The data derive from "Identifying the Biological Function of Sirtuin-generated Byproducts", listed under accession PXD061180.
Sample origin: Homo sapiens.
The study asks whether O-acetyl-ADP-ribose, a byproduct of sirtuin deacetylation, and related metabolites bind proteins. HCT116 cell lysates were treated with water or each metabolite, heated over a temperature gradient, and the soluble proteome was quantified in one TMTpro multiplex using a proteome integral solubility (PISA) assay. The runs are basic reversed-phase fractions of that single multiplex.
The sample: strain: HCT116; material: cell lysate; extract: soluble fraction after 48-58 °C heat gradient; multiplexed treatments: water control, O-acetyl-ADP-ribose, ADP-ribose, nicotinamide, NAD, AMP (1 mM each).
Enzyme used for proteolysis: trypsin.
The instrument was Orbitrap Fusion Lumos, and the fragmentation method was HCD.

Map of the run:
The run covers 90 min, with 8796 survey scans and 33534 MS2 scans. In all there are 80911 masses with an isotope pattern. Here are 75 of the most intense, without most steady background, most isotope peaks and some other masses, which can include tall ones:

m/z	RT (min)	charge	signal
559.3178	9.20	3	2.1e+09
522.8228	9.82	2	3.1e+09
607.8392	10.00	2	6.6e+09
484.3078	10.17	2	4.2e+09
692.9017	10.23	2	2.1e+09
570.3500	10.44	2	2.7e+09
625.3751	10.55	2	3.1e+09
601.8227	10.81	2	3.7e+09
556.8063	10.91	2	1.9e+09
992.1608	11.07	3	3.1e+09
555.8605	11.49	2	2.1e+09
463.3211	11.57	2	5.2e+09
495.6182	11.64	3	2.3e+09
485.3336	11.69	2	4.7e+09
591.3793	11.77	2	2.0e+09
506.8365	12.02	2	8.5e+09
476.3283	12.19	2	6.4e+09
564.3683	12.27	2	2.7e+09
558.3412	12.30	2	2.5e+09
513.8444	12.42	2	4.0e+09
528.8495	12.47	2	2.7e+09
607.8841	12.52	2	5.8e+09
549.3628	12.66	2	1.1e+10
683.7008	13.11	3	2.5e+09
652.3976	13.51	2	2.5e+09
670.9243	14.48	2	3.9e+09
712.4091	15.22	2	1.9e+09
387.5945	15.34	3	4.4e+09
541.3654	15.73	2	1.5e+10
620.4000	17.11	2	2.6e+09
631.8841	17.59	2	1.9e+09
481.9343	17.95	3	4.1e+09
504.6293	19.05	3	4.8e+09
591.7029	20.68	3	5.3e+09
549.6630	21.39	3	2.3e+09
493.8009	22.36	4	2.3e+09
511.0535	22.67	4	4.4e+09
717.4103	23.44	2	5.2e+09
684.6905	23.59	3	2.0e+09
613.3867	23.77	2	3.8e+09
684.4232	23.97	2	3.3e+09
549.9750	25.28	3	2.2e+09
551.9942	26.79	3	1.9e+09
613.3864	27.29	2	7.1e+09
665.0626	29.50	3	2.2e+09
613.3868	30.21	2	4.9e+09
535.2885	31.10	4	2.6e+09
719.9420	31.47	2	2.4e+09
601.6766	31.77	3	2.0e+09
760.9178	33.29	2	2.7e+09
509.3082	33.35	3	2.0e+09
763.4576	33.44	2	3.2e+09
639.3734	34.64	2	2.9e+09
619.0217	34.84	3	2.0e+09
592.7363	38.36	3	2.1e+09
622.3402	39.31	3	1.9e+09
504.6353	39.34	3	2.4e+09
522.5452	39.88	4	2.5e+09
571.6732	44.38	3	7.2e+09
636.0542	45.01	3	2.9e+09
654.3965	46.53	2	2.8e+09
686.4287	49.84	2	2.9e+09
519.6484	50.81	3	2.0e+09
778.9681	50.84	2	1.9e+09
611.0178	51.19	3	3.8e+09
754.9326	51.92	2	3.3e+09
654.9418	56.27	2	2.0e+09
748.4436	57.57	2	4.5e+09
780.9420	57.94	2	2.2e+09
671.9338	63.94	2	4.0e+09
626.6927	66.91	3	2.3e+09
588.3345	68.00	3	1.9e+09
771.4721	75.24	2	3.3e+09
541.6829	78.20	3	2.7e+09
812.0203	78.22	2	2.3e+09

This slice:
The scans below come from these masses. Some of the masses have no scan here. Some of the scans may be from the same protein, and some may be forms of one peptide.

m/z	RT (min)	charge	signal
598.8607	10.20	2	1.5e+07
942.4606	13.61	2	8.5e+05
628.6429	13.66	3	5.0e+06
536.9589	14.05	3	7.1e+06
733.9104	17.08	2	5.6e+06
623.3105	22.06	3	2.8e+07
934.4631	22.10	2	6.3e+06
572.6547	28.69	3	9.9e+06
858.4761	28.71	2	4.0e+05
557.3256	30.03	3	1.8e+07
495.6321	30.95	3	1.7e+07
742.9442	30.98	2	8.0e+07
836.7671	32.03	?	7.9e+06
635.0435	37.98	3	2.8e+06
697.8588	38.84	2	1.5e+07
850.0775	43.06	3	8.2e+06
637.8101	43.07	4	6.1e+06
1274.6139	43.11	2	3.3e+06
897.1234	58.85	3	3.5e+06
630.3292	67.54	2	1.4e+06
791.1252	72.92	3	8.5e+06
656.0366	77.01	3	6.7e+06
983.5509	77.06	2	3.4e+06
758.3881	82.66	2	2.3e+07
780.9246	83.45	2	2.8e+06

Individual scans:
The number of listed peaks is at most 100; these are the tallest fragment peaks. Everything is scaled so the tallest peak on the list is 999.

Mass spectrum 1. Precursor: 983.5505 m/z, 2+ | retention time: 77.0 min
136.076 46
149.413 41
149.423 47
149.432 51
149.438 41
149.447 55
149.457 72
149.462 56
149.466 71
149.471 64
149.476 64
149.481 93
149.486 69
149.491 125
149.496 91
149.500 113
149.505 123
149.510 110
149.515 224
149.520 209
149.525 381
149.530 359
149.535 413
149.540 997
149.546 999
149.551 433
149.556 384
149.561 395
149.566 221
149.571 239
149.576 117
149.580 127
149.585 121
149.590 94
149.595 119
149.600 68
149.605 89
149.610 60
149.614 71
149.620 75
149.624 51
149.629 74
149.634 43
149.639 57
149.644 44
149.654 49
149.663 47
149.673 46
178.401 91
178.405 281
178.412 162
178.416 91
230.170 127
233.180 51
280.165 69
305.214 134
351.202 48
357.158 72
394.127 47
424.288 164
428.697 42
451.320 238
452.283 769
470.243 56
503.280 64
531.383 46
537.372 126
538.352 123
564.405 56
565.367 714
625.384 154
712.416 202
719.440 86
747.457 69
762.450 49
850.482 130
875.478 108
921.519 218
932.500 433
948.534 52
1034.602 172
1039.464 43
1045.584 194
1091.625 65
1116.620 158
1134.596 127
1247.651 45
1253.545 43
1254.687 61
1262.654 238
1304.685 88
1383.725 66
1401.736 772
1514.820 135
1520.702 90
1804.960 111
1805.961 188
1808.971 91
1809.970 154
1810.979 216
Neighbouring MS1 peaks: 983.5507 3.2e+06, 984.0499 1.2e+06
Fragment annotation: y1 +K[TMTpro] 451.320, y2 +S 538.352, y3 +S 625.384, y4 +S 712.416, y5 +Y 875.478, y6 +G 932.500, y7 +I 1045.584, y8 +A 1116.620, y9 +M 1247.651, y10 +G 1304.685, y11 +P 1401.736, y12 +L 1514.820, b1 +[TMTpro]-F 452.283, b2 +L 565.367, b4 +PG 719.440, b5 +M 850.482, b6 +A 921.519, b7 +I 1034.602, b8 +G 1091.625, b9 +Y 1254.687, y11-H2O 1383.725, a1 424.288, a2 537.372, PGMA internal 357.158, PGMAI internal 470.243, imm Y 136.076, intact tag 305.214
Leading candidate: [TMTpro]-FLPGMAIGYSSSK[TMTpro]
Probability correct: 0.99
Other possibilities: n/a
From: Spermidine synthase (SRM, P19623)

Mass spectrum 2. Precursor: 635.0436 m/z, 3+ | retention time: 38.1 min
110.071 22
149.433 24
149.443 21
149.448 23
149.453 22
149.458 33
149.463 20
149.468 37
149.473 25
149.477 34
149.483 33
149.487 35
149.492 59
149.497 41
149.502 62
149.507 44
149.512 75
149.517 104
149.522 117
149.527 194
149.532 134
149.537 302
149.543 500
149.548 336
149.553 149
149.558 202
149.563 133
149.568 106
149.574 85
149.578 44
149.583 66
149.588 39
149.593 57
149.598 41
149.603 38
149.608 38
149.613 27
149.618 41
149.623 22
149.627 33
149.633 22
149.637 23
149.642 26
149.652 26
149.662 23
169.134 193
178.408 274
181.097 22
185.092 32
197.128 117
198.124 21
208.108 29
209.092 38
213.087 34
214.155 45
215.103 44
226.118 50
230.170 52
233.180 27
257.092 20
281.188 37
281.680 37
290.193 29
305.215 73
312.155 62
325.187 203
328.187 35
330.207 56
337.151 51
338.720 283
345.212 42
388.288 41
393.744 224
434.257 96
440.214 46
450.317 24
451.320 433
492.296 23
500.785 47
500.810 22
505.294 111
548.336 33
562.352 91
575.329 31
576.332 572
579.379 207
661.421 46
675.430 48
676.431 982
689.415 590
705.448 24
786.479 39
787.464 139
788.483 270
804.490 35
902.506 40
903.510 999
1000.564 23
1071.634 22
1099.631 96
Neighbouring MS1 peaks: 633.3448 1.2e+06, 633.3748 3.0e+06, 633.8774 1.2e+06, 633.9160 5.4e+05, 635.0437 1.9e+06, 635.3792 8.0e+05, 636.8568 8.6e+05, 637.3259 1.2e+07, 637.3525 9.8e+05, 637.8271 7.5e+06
Fragment annotation: y1 +K[TMTpro] 451.320, y2 +Q 579.379, y2(2+) 290.193, y3 +P 676.431, y3(2+) 338.720, y4 +Q 804.490, y6(2+) +PV 500.810, b1 +[TMTpro]-E 434.257, b2 +A 505.294, b3 +A 576.332, b4 +I 689.415, b5 +V 788.483, b6 +D 903.510, b7 +P 1000.564, b8 +V 1099.631, y2-NH3 562.352, y2-NH3(2+) 281.680, y3-NH3(2+) 330.207, y4-H2O 786.479, y4-NH3 787.464, y6-NH3(2+) 492.296, a3 548.336, a4 661.421, a8 1071.634, PV-CO internal 169.134, DP-CO internal 185.092, PV internal 197.128, QP-CO internal 198.124, DP internal 213.087, VD internal 215.103, QP internal 226.118, VDP internal 312.155, PVQ internal 325.187, IVD internal 328.187, DPVQ internal 440.214, intact tag 305.215
Leading candidate: [TMTpro]-EAAIVDPVQPQK[TMTpro]
Probability correct: 0.99
Other possibilities: n/a
From: Hydroxyacylglutathione hydrolase, mitochondrial (HAGH, Q16775)

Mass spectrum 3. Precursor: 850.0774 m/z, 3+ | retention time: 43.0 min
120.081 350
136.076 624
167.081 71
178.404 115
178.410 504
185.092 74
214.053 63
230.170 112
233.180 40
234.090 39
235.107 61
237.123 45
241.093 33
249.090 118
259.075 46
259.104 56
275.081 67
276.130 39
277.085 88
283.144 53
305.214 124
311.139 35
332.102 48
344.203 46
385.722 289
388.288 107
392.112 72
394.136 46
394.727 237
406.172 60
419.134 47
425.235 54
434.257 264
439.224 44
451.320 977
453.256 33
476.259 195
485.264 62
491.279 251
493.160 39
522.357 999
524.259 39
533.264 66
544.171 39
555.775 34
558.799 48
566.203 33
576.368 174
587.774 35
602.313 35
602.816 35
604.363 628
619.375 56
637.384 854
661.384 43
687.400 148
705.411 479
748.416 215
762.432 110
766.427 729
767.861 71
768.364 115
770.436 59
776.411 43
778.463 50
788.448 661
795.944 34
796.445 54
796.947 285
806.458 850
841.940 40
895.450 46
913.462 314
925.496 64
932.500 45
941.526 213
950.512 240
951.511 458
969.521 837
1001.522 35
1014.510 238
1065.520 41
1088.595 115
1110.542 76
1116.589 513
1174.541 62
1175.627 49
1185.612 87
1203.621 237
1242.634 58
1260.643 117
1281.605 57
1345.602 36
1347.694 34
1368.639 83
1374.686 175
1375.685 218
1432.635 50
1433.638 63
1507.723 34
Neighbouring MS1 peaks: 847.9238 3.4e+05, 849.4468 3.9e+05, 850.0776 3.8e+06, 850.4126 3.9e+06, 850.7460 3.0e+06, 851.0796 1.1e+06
Fragment annotation: y1 +K[TMTpro] 451.320, y2 +A 522.357, y3 +D 637.384, y4 +E 766.427, y5 +M[Oxidation] 913.462, y6 +T 1014.510, y7 +C[Carbamidomethyl] 1174.541, y7(2+) 587.774, y9 +GN 1345.602, y10 +S 1432.635, b1 +[TMTpro]-E 434.257, b2 +G 491.279, b3 +I 604.363, b4 +T 705.411, b5 +T 806.458, b6 +Y 969.521, b7 +F 1116.589, b8 +S 1203.621, b9 +G 1260.643, b10 +N 1374.686, y3-H2O 619.375, y4-H2O 748.416, y5-H2O 895.450, y6-CH4SO 950.512, y7-CH4SO 1110.542, y7-CH4SO(2+) 555.775, y9-CH4SO 1281.605, y10-CH4SO 1368.639, b4-H2O 687.400, b5-H2O 788.448, b6-H2O 951.511, b8-H2O 1185.612, b9-H2O 1242.634, a3 576.368, a5 778.463, a6 941.526, a7 1088.595, a8 1175.627, FS internal 235.107, SGN-H2O internal 241.093, TM[Oxidation] internal 249.090, M[Oxidation]E-H2O internal 259.075, SGN internal 259.104, NC[Carbamidomethyl] internal 275.081, M[Oxidation]E internal 277.085, YF-CO internal 283.144, YF internal 311.139, GNC[Carbamidomethyl] internal 332.102, M[Oxidation]ED internal 392.112, FSGN internal 406.172, SGNC[Carbamidomethyl] internal 419.134, TM[Oxidation]ED internal 493.160, imm F 120.081, imm Y 136.076, intact tag 305.214, b10 13C 1375.685, y10 13C 1433.638
Leading candidate: [TMTpro]-EGITTYFSGNC[Carbamidomethyl]TM[Oxidation]EDAK[TMTpro]
Probability correct: 0.99
Other possibilities: n/a
From: Dipeptidyl peptidase 3 (DPP3, Q9NY33)

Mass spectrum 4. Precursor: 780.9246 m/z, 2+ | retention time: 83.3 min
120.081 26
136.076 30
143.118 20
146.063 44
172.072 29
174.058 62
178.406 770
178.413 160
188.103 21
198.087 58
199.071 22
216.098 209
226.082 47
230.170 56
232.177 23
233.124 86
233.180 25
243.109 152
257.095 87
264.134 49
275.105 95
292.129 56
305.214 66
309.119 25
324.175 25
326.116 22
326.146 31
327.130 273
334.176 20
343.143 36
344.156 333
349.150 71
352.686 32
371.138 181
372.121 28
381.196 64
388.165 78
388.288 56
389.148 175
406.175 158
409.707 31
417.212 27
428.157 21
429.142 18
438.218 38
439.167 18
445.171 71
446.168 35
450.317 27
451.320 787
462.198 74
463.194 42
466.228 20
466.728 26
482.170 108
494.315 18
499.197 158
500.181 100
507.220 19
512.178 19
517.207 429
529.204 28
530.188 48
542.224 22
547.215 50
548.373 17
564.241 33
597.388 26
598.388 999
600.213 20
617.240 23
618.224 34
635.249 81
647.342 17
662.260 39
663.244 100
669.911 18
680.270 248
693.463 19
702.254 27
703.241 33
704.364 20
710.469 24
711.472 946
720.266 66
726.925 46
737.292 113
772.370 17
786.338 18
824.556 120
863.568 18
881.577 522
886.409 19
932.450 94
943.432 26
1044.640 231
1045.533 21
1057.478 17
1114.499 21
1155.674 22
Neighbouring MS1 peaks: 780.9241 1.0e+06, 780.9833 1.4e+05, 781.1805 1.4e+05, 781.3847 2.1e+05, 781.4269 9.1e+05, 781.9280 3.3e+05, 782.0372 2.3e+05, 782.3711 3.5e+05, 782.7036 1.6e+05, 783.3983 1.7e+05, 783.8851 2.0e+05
Fragment annotation: y1 +K[TMTpro] 451.320, y2 +F 598.388, y3 +L 711.472, y4 +I 824.556, y5 +G 881.577, y6 +Y 1044.640, b1 +[Acetyl]-M 174.058, b2 +T 275.105, b3 +N 389.148, b4 +Q 517.207, b5 +Y 680.270, b6 +G 737.292, y3-H2O 693.463, y7-NH3 1155.674, b2-H2O 257.095, b3-H2O 371.138, b3-NH3 372.121, b4-H2O 499.197, b4-NH3 500.181, b5-H2O 662.260, b5-NH3 663.244, b6-NH3 720.266, a1 146.063, TN-CO internal 188.103, TN-H2O internal 198.087, TN internal 216.098, NQ internal 243.109, QY-CO internal 264.134, QY internal 292.129, TNQ-H2O internal 326.146, YGI internal 334.176, TNQ internal 344.156, QYG internal 349.150, NQY internal 406.175, NQYG internal 463.194, TNQY internal 507.220, imm F 120.081, imm Y 136.076, intact tag 305.214
Leading candidate: [Acetyl]-MTNQYGILFK[TMTpro]
Probability correct: 0.99
Other possibilities: n/a
From: Superkiller complex protein 8 (SKIC8, Q9GZS3)

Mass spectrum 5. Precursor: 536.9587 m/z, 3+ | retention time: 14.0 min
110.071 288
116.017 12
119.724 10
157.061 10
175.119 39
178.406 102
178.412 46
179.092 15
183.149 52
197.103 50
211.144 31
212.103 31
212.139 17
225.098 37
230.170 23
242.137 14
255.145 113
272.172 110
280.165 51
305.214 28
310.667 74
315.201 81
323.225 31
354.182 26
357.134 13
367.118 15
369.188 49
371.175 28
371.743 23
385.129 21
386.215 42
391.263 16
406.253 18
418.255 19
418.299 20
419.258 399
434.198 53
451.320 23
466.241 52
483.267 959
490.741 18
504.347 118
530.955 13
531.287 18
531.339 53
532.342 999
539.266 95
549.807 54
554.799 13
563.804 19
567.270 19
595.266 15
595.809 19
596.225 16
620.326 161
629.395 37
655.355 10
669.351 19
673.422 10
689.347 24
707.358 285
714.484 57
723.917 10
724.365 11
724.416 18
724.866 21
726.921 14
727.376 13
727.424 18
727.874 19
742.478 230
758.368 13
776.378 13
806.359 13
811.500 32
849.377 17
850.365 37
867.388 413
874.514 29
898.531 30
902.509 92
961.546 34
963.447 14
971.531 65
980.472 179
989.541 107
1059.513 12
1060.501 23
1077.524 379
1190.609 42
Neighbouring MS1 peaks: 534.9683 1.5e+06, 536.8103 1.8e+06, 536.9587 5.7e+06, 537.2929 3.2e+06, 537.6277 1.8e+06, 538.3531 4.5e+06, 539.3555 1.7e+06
Fragment annotation: y1 +R 175.119, y2 +P 272.172, y3 +N 386.215, y4 +P 483.267, y4(2+) 242.137, y5 +H 620.326, y5(2+) 310.667, y6 +S 707.358, y6(2+) 354.182, y7 +C[Carbamidomethyl] 867.388, y7(2+) 434.198, y8 +L 980.472, y8(2+) 490.741, y9 +P 1077.524, y9(2+) 539.266, y10 +L 1190.609, y10(2+) 595.809, b1 +[TMTpro]-N 419.258, b2 +L 532.342, b3 +P 629.395, b4 +L 742.478, b5 +C[Carbamidomethyl] 902.509, b6 +S 989.541, b7(2+) +H 563.804, b9(2+) +PN 669.351, y2-NH3 255.145, y3-NH3 369.188, y4-NH3 466.241, y6-H2O 689.347, y7-H2O 849.377, y7-NH3 850.365, y8-NH3 963.447, y9-H2O 1059.513, y9-NH3 1060.501, b6-H2O 971.531, b7-H2O(2+) 554.799, a1 391.263, a2 504.347, a4 714.484, a5 874.514, a6 961.546, parent-H2O(3+) 530.955, parent-NH3(3+) 531.287, LP-CO internal 183.149, SH-CO internal 197.103, LP internal 211.144, PN internal 212.103, SH internal 225.098, C[Carbamidomethyl]SH-H2O internal 367.118, PLC[Carbamidomethyl] internal 371.175, C[Carbamidomethyl]SH internal 385.129, PLC[Carbamidomethyl]SH internal 595.266, imm H 110.071, intact tag 305.214
Leading candidate: [TMTpro]-NLPLC[Carbamidomethyl]SHPNPR
Probability correct: 0.99
Other possibilities: n/a
From: Spermidine synthase (SRM, P19623)

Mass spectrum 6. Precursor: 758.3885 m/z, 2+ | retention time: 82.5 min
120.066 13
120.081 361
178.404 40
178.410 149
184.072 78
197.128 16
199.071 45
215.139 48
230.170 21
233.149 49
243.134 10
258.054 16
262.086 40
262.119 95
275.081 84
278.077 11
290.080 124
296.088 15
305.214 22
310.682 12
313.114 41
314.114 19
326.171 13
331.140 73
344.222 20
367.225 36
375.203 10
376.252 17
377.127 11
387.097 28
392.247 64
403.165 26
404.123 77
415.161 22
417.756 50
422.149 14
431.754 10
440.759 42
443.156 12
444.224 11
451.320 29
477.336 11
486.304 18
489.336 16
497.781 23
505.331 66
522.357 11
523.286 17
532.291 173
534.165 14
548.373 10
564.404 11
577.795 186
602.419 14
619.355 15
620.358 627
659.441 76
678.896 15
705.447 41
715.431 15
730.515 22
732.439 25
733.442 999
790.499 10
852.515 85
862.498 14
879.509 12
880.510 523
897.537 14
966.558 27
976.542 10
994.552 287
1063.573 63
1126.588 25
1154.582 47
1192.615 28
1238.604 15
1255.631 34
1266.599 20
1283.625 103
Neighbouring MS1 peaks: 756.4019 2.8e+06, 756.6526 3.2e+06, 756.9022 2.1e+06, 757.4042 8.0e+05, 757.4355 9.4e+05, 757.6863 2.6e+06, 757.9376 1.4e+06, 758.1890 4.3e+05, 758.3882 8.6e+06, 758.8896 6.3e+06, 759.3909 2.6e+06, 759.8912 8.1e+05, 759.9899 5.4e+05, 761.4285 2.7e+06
Fragment annotation: y1 +T 120.066, y2 +I 233.149, b1 +[TMTpro]-S 392.247, b2 +L 505.331, b3 +D 620.358, b4 +L 733.442, b5 +F 880.510, b6 +N 994.552, b7 +C[Carbamidomethyl] 1154.582, b8 +E 1283.625, y2-H2O 215.139, b4-H2O 715.431, b5-H2O 862.498, b6-H2O 976.542, b8-NH3 1266.599, a2 477.336, a4 705.447, a5 852.515, a6 966.558, a7 1126.588, a8 1255.631, EI internal 243.134, C[Carbamidomethyl]E-CO internal 262.086, FN internal 262.119, NC[Carbamidomethyl] internal 275.081, C[Carbamidomethyl]E internal 290.080, LFN internal 375.203, C[Carbamidomethyl]EI internal 403.165, NC[Carbamidomethyl]E internal 404.123, FNC[Carbamidomethyl] internal 422.149, imm F 120.081, intact tag 305.214
Leading candidate: [TMTpro]-SLDLFNC[Carbamidomethyl]EIT
Probability correct: 0.99
Other possibilities: n/a
From: Acidic leucine-rich nuclear phosphoprotein 32 family member E (ANP32E, Q9BTT0)

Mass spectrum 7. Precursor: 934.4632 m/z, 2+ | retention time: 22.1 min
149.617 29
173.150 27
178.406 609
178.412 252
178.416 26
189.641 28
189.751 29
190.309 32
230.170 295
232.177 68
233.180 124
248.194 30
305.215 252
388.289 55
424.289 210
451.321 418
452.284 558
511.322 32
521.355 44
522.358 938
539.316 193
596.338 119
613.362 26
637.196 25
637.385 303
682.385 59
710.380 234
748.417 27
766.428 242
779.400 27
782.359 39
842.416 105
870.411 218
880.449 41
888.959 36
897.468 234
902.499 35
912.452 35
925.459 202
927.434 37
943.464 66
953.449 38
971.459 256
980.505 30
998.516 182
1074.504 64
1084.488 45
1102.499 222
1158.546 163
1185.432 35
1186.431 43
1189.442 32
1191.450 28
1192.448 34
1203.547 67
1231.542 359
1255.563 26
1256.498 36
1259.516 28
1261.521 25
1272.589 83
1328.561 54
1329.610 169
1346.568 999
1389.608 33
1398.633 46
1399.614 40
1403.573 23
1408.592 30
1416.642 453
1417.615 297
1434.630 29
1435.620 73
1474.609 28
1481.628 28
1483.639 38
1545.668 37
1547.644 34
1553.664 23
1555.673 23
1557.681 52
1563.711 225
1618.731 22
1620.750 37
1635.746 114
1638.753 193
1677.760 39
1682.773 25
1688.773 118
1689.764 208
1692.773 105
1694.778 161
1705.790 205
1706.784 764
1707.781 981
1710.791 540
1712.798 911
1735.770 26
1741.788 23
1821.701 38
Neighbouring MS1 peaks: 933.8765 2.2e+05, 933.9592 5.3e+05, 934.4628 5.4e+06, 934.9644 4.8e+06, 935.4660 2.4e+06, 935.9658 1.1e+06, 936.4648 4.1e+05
Against scan 3, this peptide measures about 680.30 Da lighter. The peaks in common include scan 3's y1, y2, y3 and y4.
Fragment annotation: y1 +K[TMTpro] 451.321, y2 +A 522.358, y3 +D 637.385, y4 +E 766.428, y5 +M 897.468, y6 +T 998.516, y7 +C[Carbamidomethyl] 1158.546, y8 +N 1272.589, y9 +G 1329.610, y10 +S 1416.642, b1 +[TMTpro]-F 452.284, b2 +S 539.316, b3 +G 596.338, b4 +N 710.380, b5 +C[Carbamidomethyl] 870.411, b6 +T 971.459, b7 +M 1102.499, b8 +E 1231.542, b9 +D 1346.568, b10 +A 1417.615, y4-H2O 748.417, y5-NH3 880.449, y6-H2O 980.505, y8-NH3 1255.563, y10-H2O 1398.633, b6-H2O 953.449, b7-H2O 1084.488, b9-H2O 1328.561, a1 424.289, a2 511.322, a4 682.385, a5 842.416, a6 943.464, a7 1074.504, a8 1203.547, a10 1389.608, parent-H2O(2+) 925.459, intact tag 305.215
Leading candidate: [TMTpro]-FSGNC[Carbamidomethyl]TMEDAK[TMTpro]
Probability correct: 0.99
Other possibilities: n/a
From: Dipeptidyl peptidase 3 (DPP3, Q9NY33)

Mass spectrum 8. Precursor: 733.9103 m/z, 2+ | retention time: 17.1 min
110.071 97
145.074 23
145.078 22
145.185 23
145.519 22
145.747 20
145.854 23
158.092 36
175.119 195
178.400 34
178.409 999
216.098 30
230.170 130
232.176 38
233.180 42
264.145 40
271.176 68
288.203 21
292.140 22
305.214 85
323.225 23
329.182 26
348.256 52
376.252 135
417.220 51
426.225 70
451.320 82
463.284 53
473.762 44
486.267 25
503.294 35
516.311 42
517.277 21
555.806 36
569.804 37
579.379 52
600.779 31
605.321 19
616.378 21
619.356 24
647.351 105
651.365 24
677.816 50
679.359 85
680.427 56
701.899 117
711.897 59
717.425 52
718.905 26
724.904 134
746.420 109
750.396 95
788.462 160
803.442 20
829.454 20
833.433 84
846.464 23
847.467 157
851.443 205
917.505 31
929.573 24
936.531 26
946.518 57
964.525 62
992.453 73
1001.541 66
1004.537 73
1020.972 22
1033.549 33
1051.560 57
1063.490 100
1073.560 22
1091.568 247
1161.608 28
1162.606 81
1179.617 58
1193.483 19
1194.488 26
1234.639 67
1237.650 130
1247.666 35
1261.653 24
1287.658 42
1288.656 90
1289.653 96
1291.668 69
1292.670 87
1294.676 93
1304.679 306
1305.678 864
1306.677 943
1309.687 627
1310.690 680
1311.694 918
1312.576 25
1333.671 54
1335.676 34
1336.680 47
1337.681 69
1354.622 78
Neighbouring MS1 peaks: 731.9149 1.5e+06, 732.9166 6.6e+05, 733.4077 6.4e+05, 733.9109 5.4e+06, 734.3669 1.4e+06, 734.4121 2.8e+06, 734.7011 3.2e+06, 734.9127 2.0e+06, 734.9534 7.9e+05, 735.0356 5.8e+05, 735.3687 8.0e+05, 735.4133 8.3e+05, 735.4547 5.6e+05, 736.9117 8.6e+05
Fragment annotation: y1 +R 175.119, y2 +L 288.203, y4 +SQ 503.294, y5 +I 616.378, y6 +T 717.425, y7 +A 788.462, y8 +E 917.505, y9 +S 1004.537, y10 +S 1091.568, b1 +[TMTpro]-A 376.252, b2 +S 463.284, b4 +SE 679.359, b5 +A 750.396, b6 +T 851.443, b7 +I 964.525, b8 +S 1051.560, b9 +Q 1179.617, y1-NH3 158.092, y2-NH3 271.176, y4-NH3 486.267, y10-H2O 1073.560, b6-H2O 833.433, b7-H2O 946.518, b8-H2O 1033.549, b9-H2O 1161.608, a1 348.256, a4 651.365, a7 936.531, parent-H2O(2+) 724.904, ISQ internal 329.182, intact tag 305.214
Leading candidate: [TMTpro]-ASSEATISQLR
Probability correct: 0.99
Other possibilities: n/a
From: Early endosome antigen 1 (EEA1, Q15075)

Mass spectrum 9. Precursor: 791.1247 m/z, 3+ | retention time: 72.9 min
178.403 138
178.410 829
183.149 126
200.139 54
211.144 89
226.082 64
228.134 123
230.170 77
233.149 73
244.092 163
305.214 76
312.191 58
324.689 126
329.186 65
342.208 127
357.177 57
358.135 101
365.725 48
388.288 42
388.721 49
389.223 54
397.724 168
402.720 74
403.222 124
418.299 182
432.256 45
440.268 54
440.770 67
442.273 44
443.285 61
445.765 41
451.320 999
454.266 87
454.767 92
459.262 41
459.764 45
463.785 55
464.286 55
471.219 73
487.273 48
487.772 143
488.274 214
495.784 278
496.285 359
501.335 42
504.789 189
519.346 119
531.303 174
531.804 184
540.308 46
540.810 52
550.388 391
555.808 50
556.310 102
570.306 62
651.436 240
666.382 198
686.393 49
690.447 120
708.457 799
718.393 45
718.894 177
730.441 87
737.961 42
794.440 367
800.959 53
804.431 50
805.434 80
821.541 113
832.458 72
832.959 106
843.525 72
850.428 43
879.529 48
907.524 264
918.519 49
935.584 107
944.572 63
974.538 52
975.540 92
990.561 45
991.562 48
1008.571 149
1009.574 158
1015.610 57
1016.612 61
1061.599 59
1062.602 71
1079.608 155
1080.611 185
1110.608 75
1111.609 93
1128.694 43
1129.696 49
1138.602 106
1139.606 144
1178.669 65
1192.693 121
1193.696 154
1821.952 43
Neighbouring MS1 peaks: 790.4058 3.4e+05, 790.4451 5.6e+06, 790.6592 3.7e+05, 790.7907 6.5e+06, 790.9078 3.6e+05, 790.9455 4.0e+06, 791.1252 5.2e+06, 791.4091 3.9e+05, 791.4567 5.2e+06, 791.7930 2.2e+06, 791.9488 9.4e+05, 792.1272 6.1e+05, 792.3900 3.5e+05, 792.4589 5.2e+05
Fragment annotation: y1 +K[TMTpro] 451.320, y2 +V 550.388, y3 +T 651.436, y4 +G 708.457, y5 +L 821.541, y6 +N 935.584, y8 +NE 1178.669, b1 +[TMTpro]-L 418.299, b2 +T 519.346, b3 +M[Oxidation] 666.382, b4 +Q 794.440, b5 +I 907.524, b6 +T 1008.571, b7 +A 1079.608, b8 +L 1192.693, y4-H2O 690.447, b2-H2O 501.335, b4-CH4SO 730.441, b5-CH4SO 843.525, b6-CH4SO 944.572, b6-H2O 990.561, b7-CH4SO 1015.610, b7-H2O 1061.599, b8-CH4SO 1128.694, a5 879.529, LNE internal 357.177, NEN internal 358.135, LNEN internal 471.219, intact tag 305.214, b6-H2O 13C 991.562, b6 13C 1009.574, b7-CH4SO 13C 1016.612, b7-H2O 13C 1062.602, b7 13C 1080.611, b8-CH4SO 13C 1129.696, b8 13C 1193.696
Leading candidate: [TMTpro]-LTM[Oxidation]QITALNENLGTVK[TMTpro] with an M+1 precursor
Probability correct: 0.99
Other possibilities: n/a
From: Early endosome antigen 1 (EEA1, Q15075)

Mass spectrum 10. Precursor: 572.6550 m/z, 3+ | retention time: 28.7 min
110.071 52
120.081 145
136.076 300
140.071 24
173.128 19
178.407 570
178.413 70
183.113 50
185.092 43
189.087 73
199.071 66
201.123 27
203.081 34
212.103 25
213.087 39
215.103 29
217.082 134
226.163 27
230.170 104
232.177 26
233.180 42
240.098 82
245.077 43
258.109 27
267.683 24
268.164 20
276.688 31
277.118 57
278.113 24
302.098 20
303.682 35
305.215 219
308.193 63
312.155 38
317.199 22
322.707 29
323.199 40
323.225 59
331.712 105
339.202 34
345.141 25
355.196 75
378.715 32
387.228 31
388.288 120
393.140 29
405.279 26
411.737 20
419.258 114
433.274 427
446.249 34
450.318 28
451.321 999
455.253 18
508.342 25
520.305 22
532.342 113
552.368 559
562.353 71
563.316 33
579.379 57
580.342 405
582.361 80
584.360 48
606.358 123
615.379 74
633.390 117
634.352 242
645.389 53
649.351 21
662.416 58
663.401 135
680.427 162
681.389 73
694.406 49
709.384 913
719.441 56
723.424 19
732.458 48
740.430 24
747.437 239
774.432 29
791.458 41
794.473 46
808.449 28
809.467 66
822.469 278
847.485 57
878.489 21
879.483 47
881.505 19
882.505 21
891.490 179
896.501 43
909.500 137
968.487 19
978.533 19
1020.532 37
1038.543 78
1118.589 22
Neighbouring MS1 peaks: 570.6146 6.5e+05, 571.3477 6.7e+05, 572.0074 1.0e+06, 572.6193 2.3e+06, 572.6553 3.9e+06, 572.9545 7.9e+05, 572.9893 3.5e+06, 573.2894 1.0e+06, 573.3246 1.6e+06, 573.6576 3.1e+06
Fragment annotation: y1 +K[TMTpro] 451.321, y1(2+) 226.163, y2 +M 582.361, y4 +GT 740.430, y9(2+) 649.351, b1 +[TMTpro]-N 419.258, b2 +L 532.342, b3 +T 633.390, b4 +V 732.458, b5 +D 847.485, b3-H2O 615.379, intact tag 305.215
Leading candidate: [TMTpro]-NLTVDEGTMK[TMTpro]
Probability correct: 0.99
Other possibilities: n/a
From: Hydroxyacylglutathione hydrolase, mitochondrial (HAGH, Q16775)

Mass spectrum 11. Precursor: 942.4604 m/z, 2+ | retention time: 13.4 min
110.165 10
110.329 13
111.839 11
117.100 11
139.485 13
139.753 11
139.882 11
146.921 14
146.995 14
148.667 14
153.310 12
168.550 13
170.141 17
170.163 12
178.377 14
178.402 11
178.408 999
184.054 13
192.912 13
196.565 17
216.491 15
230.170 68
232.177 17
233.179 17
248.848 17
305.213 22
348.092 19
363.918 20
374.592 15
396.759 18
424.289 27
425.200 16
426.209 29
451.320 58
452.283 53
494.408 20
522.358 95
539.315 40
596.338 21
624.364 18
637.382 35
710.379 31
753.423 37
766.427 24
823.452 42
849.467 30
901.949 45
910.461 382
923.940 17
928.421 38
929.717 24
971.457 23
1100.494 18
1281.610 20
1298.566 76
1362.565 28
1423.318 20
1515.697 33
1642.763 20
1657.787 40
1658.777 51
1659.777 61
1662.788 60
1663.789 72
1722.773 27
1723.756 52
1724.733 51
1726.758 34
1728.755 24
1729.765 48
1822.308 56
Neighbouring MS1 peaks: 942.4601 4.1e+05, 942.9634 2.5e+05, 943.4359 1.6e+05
Against scan 7, the neutral mass is about 15.99 Da heavier. The peaks in common include scan 7's b2, b3, b4, b6, y1, y2, y3 and y4. Shifted by that mass: that scan's b9 to 1362.565.
Fragment annotation: y1 +K[TMTpro] 451.320, y2 +A 522.358, y3 +D 637.382, y4 +E 766.427, b1 +[TMTpro]-F 452.283, b2 +S 539.315, b3 +G 596.338, b4 +N 710.379, b6 +C[Carbamidomethyl]T 971.457, b9 +M[Oxidation]ED 1362.565, y5-CH4SO 849.467, y9-CH4SO 1281.610, b9-CH4SO 1298.566, a1 424.289, parent-CH4SO(2+) 910.461, intact tag 305.213
Leading candidate: [TMTpro]-FSGNC[Carbamidomethyl]TM[Oxidation]EDAK[TMTpro]
Probability correct: 0.90
Other possibilities: n/a
From: Dipeptidyl peptidase 3 (DPP3, Q9NY33)

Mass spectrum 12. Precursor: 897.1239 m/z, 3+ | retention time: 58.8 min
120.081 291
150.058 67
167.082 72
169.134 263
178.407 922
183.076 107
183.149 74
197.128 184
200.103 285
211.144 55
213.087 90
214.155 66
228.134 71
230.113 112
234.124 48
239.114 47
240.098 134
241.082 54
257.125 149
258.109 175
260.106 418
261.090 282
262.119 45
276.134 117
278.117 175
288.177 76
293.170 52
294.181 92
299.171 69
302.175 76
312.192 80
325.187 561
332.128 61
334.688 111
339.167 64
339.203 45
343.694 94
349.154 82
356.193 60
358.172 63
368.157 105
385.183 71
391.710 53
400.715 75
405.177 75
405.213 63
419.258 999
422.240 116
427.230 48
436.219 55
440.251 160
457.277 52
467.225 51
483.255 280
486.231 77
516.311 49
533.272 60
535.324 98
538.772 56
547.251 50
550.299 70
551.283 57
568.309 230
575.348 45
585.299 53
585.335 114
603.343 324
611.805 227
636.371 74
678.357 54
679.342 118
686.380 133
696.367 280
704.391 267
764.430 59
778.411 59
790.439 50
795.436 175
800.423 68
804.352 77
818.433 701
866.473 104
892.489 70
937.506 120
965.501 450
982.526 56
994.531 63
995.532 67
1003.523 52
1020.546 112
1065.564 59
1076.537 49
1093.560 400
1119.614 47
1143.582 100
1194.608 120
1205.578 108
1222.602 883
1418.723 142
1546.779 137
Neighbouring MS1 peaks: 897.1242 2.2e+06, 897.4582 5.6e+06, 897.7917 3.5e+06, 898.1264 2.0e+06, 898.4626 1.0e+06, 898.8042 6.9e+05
Fragment annotation: y1 +M 150.058, y2 +Q 278.117, y3 +A 349.154, y10 1143.582, b1 +[TMTpro]-N 419.258, b2 +P 516.311, b3 +S 603.343, b4 +T 704.391, b5 +N 818.433, b6 +F 965.501, b7 +Q 1093.560, b8 +E 1222.602, b10 +PV 1418.723, b11 +Q 1546.779, y2-H2O 260.106, y2-NH3 261.090, y3-NH3 332.128, b3-H2O 585.335, b4-H2O 686.380, b5-H2O 800.423, b7-NH3 1076.537, b8-NH3 1205.578, a3 575.348, a5 790.439, a6 937.506, a7 1065.564, a8 1194.608, PLT-H2O internal 294.181, QVA internal 299.171, PLT internal 312.192, PVQ internal 325.187, QPL internal 339.203, QQV internal 356.193, TQQ internal 358.172, QQQ internal 385.183, FQE internal 405.177, PVQP internal 422.240, QQVA internal 427.230, QPLT internal 440.251, TQQQ internal 486.231, PVQPL internal 535.324, PSTNF internal 547.251, PLTQQ internal 568.309, PVQPLT internal 636.371, PLTQQQ internal 696.367, imm F 120.081
Leading candidate: [TMTpro]-NPSTNFQEPVQPLTQQQVAQM
Probability correct: 0.99
Other possibilities: n/a
From: Spermidine synthase (SRM, P19623)

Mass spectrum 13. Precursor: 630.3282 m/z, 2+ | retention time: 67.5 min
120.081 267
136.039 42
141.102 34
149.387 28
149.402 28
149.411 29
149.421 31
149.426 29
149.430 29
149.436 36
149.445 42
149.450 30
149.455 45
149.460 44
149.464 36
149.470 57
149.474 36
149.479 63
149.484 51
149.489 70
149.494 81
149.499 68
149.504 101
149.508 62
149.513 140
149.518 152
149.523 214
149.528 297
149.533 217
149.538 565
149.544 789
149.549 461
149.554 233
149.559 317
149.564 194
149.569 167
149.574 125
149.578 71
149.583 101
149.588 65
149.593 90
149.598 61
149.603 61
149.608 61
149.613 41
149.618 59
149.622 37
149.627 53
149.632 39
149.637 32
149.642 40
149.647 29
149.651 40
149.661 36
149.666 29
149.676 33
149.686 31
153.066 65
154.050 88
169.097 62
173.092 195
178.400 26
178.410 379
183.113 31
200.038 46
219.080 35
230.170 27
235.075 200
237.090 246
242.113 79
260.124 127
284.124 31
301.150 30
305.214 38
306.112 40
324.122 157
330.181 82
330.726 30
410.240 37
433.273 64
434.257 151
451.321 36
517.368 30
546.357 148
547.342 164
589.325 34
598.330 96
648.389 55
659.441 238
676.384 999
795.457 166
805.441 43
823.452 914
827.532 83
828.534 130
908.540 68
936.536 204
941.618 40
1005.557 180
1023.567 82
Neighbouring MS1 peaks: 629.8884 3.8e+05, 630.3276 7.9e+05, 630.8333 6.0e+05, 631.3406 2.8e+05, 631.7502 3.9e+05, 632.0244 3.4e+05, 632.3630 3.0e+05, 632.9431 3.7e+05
Fragment annotation: y2 +M[Oxidation]A 237.090, y3 +S 324.122, b1 +[TMTpro]-E 434.257, b2 +L 547.342, b3 +E 676.384, b4 +F 823.452, b5 +L 936.536, b6 +S 1023.567, y2-CH4SO 173.092, y2-H2O 219.080, y3-CH4SO 260.124, y3-H2O 306.112, b4-H2O 805.441, b6-H2O 1005.557, a3 648.389, a4 795.457, a5 908.540, parent-CH4SO(2+) 598.330, imm F 120.081, intact tag 305.214
Leading candidate: [TMTpro]-ELEFLSM[Oxidation]A
Probability correct: 0.99
Other possibilities: n/a
From: Acidic leucine-rich nuclear phosphoprotein 32 family member E (ANP32E, Q9BTT0)

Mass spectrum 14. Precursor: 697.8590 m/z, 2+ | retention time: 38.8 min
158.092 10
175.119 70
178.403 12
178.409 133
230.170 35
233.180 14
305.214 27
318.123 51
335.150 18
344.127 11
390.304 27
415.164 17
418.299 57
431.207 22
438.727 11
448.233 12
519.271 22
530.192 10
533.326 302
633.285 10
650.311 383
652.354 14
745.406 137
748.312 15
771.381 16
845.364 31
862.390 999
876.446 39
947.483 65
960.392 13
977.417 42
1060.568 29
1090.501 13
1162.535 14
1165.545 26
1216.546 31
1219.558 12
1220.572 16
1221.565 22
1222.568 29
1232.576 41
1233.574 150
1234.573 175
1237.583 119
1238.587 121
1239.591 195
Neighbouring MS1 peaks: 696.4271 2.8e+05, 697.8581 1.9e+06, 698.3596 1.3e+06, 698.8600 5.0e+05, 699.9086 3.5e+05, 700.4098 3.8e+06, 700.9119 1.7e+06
Fragment annotation: y1 +R 175.119, y2 +C[Carbamidomethyl] 335.150, y3 +L 448.233, y4 +A 519.271, y5 +M 650.311, y7 +PD 862.390, y8 +D 977.417, b1 +[TMTpro]-L 418.299, b2 +D 533.326, b4 +PD 745.406, b5 +M 876.446, b6 +A 947.483, b7 +L 1060.568, y1-NH3 158.092, y2-NH3 318.123, y3-NH3 431.207, y5-NH3 633.285, y6-NH3 748.312, y7-NH3 845.364, y8-NH3 960.392, a1 390.304, PDM internal 344.127, PDMA internal 415.164, intact tag 305.214
Leading candidate: [TMTpro]-LDPDMALC[Carbamidomethyl]R
Probability correct: 0.99
Other possibilities: n/a
From: Procollagen-lysine,2-oxoglutarate 5-dioxygenase 2 (PLOD2, O00469)

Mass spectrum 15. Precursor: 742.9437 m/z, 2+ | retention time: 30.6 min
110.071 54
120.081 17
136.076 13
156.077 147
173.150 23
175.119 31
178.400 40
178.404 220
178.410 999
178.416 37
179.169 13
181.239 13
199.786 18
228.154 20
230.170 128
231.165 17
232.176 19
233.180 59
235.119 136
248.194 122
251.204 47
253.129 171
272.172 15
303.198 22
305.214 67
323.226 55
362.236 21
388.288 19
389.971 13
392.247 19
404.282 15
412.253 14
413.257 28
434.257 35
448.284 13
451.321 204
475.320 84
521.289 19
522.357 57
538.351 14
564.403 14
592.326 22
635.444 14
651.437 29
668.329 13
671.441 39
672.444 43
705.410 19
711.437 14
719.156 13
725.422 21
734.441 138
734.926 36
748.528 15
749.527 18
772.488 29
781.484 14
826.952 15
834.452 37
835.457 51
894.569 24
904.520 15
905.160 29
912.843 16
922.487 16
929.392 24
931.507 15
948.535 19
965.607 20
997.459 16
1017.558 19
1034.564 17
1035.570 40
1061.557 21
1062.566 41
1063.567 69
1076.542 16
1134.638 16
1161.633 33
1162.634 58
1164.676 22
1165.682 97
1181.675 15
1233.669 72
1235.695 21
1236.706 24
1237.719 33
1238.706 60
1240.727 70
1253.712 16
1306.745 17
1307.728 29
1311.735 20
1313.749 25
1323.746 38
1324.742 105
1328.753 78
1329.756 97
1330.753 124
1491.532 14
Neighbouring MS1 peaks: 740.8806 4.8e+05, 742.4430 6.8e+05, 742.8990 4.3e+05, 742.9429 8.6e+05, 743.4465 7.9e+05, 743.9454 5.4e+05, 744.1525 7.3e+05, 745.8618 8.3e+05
Fragment annotation: y1 +K[TMTpro] 451.321, y2 +I 564.403, y3 +S 651.437, b1 +[TMTpro]-S 392.247, b2 +E 521.289, b3 +A 592.326, b4 +L 705.410, b5 +E 834.452, b7 +SI 1034.564, intact tag 305.214
Leading candidate: [TMTpro]-SEALESIK[TMTpro]
Probability correct: 0.90
Other possibilities: n/a
From: Early endosome antigen 1 (EEA1, Q15075)

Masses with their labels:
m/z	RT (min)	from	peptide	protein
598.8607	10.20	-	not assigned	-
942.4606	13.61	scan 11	[TMTpro]-FSGNC[Carbamidomethyl]TM[Oxidation]EDAK[TMTpro]	DPP3
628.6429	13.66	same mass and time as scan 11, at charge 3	[TMTpro]-FSGNC[Carbamidomethyl]TM[Oxidation]EDAK[TMTpro]	DPP3
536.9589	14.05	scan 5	[TMTpro]-NLPLC[Carbamidomethyl]SHPNPR	SRM
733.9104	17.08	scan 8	[TMTpro]-ASSEATISQLR	EEA1
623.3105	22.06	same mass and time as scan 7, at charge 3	[TMTpro]-FSGNC[Carbamidomethyl]TMEDAK[TMTpro]	DPP3
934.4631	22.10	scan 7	[TMTpro]-FSGNC[Carbamidomethyl]TMEDAK[TMTpro]	DPP3
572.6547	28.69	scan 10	[TMTpro]-NLTVDEGTMK[TMTpro]	HAGH
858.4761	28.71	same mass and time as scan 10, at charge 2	[TMTpro]-NLTVDEGTMK[TMTpro]	HAGH
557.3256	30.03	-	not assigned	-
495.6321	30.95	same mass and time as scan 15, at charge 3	[TMTpro]-SEALESIK[TMTpro]	EEA1
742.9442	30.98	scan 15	[TMTpro]-SEALESIK[TMTpro]	EEA1
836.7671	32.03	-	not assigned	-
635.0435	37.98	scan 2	[TMTpro]-EAAIVDPVQPQK[TMTpro]	HAGH
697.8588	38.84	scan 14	[TMTpro]-LDPDMALC[Carbamidomethyl]R	PLOD2
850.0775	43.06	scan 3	[TMTpro]-EGITTYFSGNC[Carbamidomethyl]TM[Oxidation]EDAK[TMTpro]	DPP3
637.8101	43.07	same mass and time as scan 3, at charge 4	[TMTpro]-EGITTYFSGNC[Carbamidomethyl]TM[Oxidation]EDAK[TMTpro]	DPP3
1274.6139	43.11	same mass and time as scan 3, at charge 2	[TMTpro]-EGITTYFSGNC[Carbamidomethyl]TM[Oxidation]EDAK[TMTpro]	DPP3
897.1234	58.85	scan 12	[TMTpro]-NPSTNFQEPVQPLTQQQVAQM	SRM
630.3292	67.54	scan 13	[TMTpro]-ELEFLSM[Oxidation]A	ANP32E
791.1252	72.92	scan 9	[TMTpro]-LTM[Oxidation]QITALNENLGTVK[TMTpro] with an M+1 precursor	EEA1
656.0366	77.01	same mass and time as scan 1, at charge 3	[TMTpro]-FLPGMAIGYSSSK[TMTpro]	SRM
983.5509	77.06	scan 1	[TMTpro]-FLPGMAIGYSSSK[TMTpro]	SRM
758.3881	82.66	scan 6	[TMTpro]-SLDLFNC[Carbamidomethyl]EIT	ANP32E
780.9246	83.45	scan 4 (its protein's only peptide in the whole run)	[Acetyl]-MTNQYGILFK[TMTpro]	SKIC8 (rests on one peptide)

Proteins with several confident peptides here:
- Scans 1, 5 and 12: 3 peptides of Spermidine synthase (SRM, P19623). These scans cover residues 85-95, 136-148 and 254-274 of its 302 residues.
- Scans 2 and 10: 2 peptides of Hydroxyacylglutathione hydrolase, mitochondrial (HAGH, Q16775). These scans cover residues 41-50 and 72-83 of its 308 residues.
- Scans 3, 7 and 11: 2 peptides of Dipeptidyl peptidase 3 (DPP3, Q9NY33). These scans cover residues 166-182 of its 737 residues.
- Scans 6 and 13: 2 peptides of Acidic leucine-rich nuclear phosphoprotein 32 family member E (ANP32E, Q9BTT0). These scans cover residues 43-50 and 117-126 of its 268 residues.
- Scans 8, 9 and 15: 3 peptides of Early endosome antigen 1 (EEA1, Q15075). These scans cover residues 263-273, 792-799 and 1239-1254 of its 1411 residues.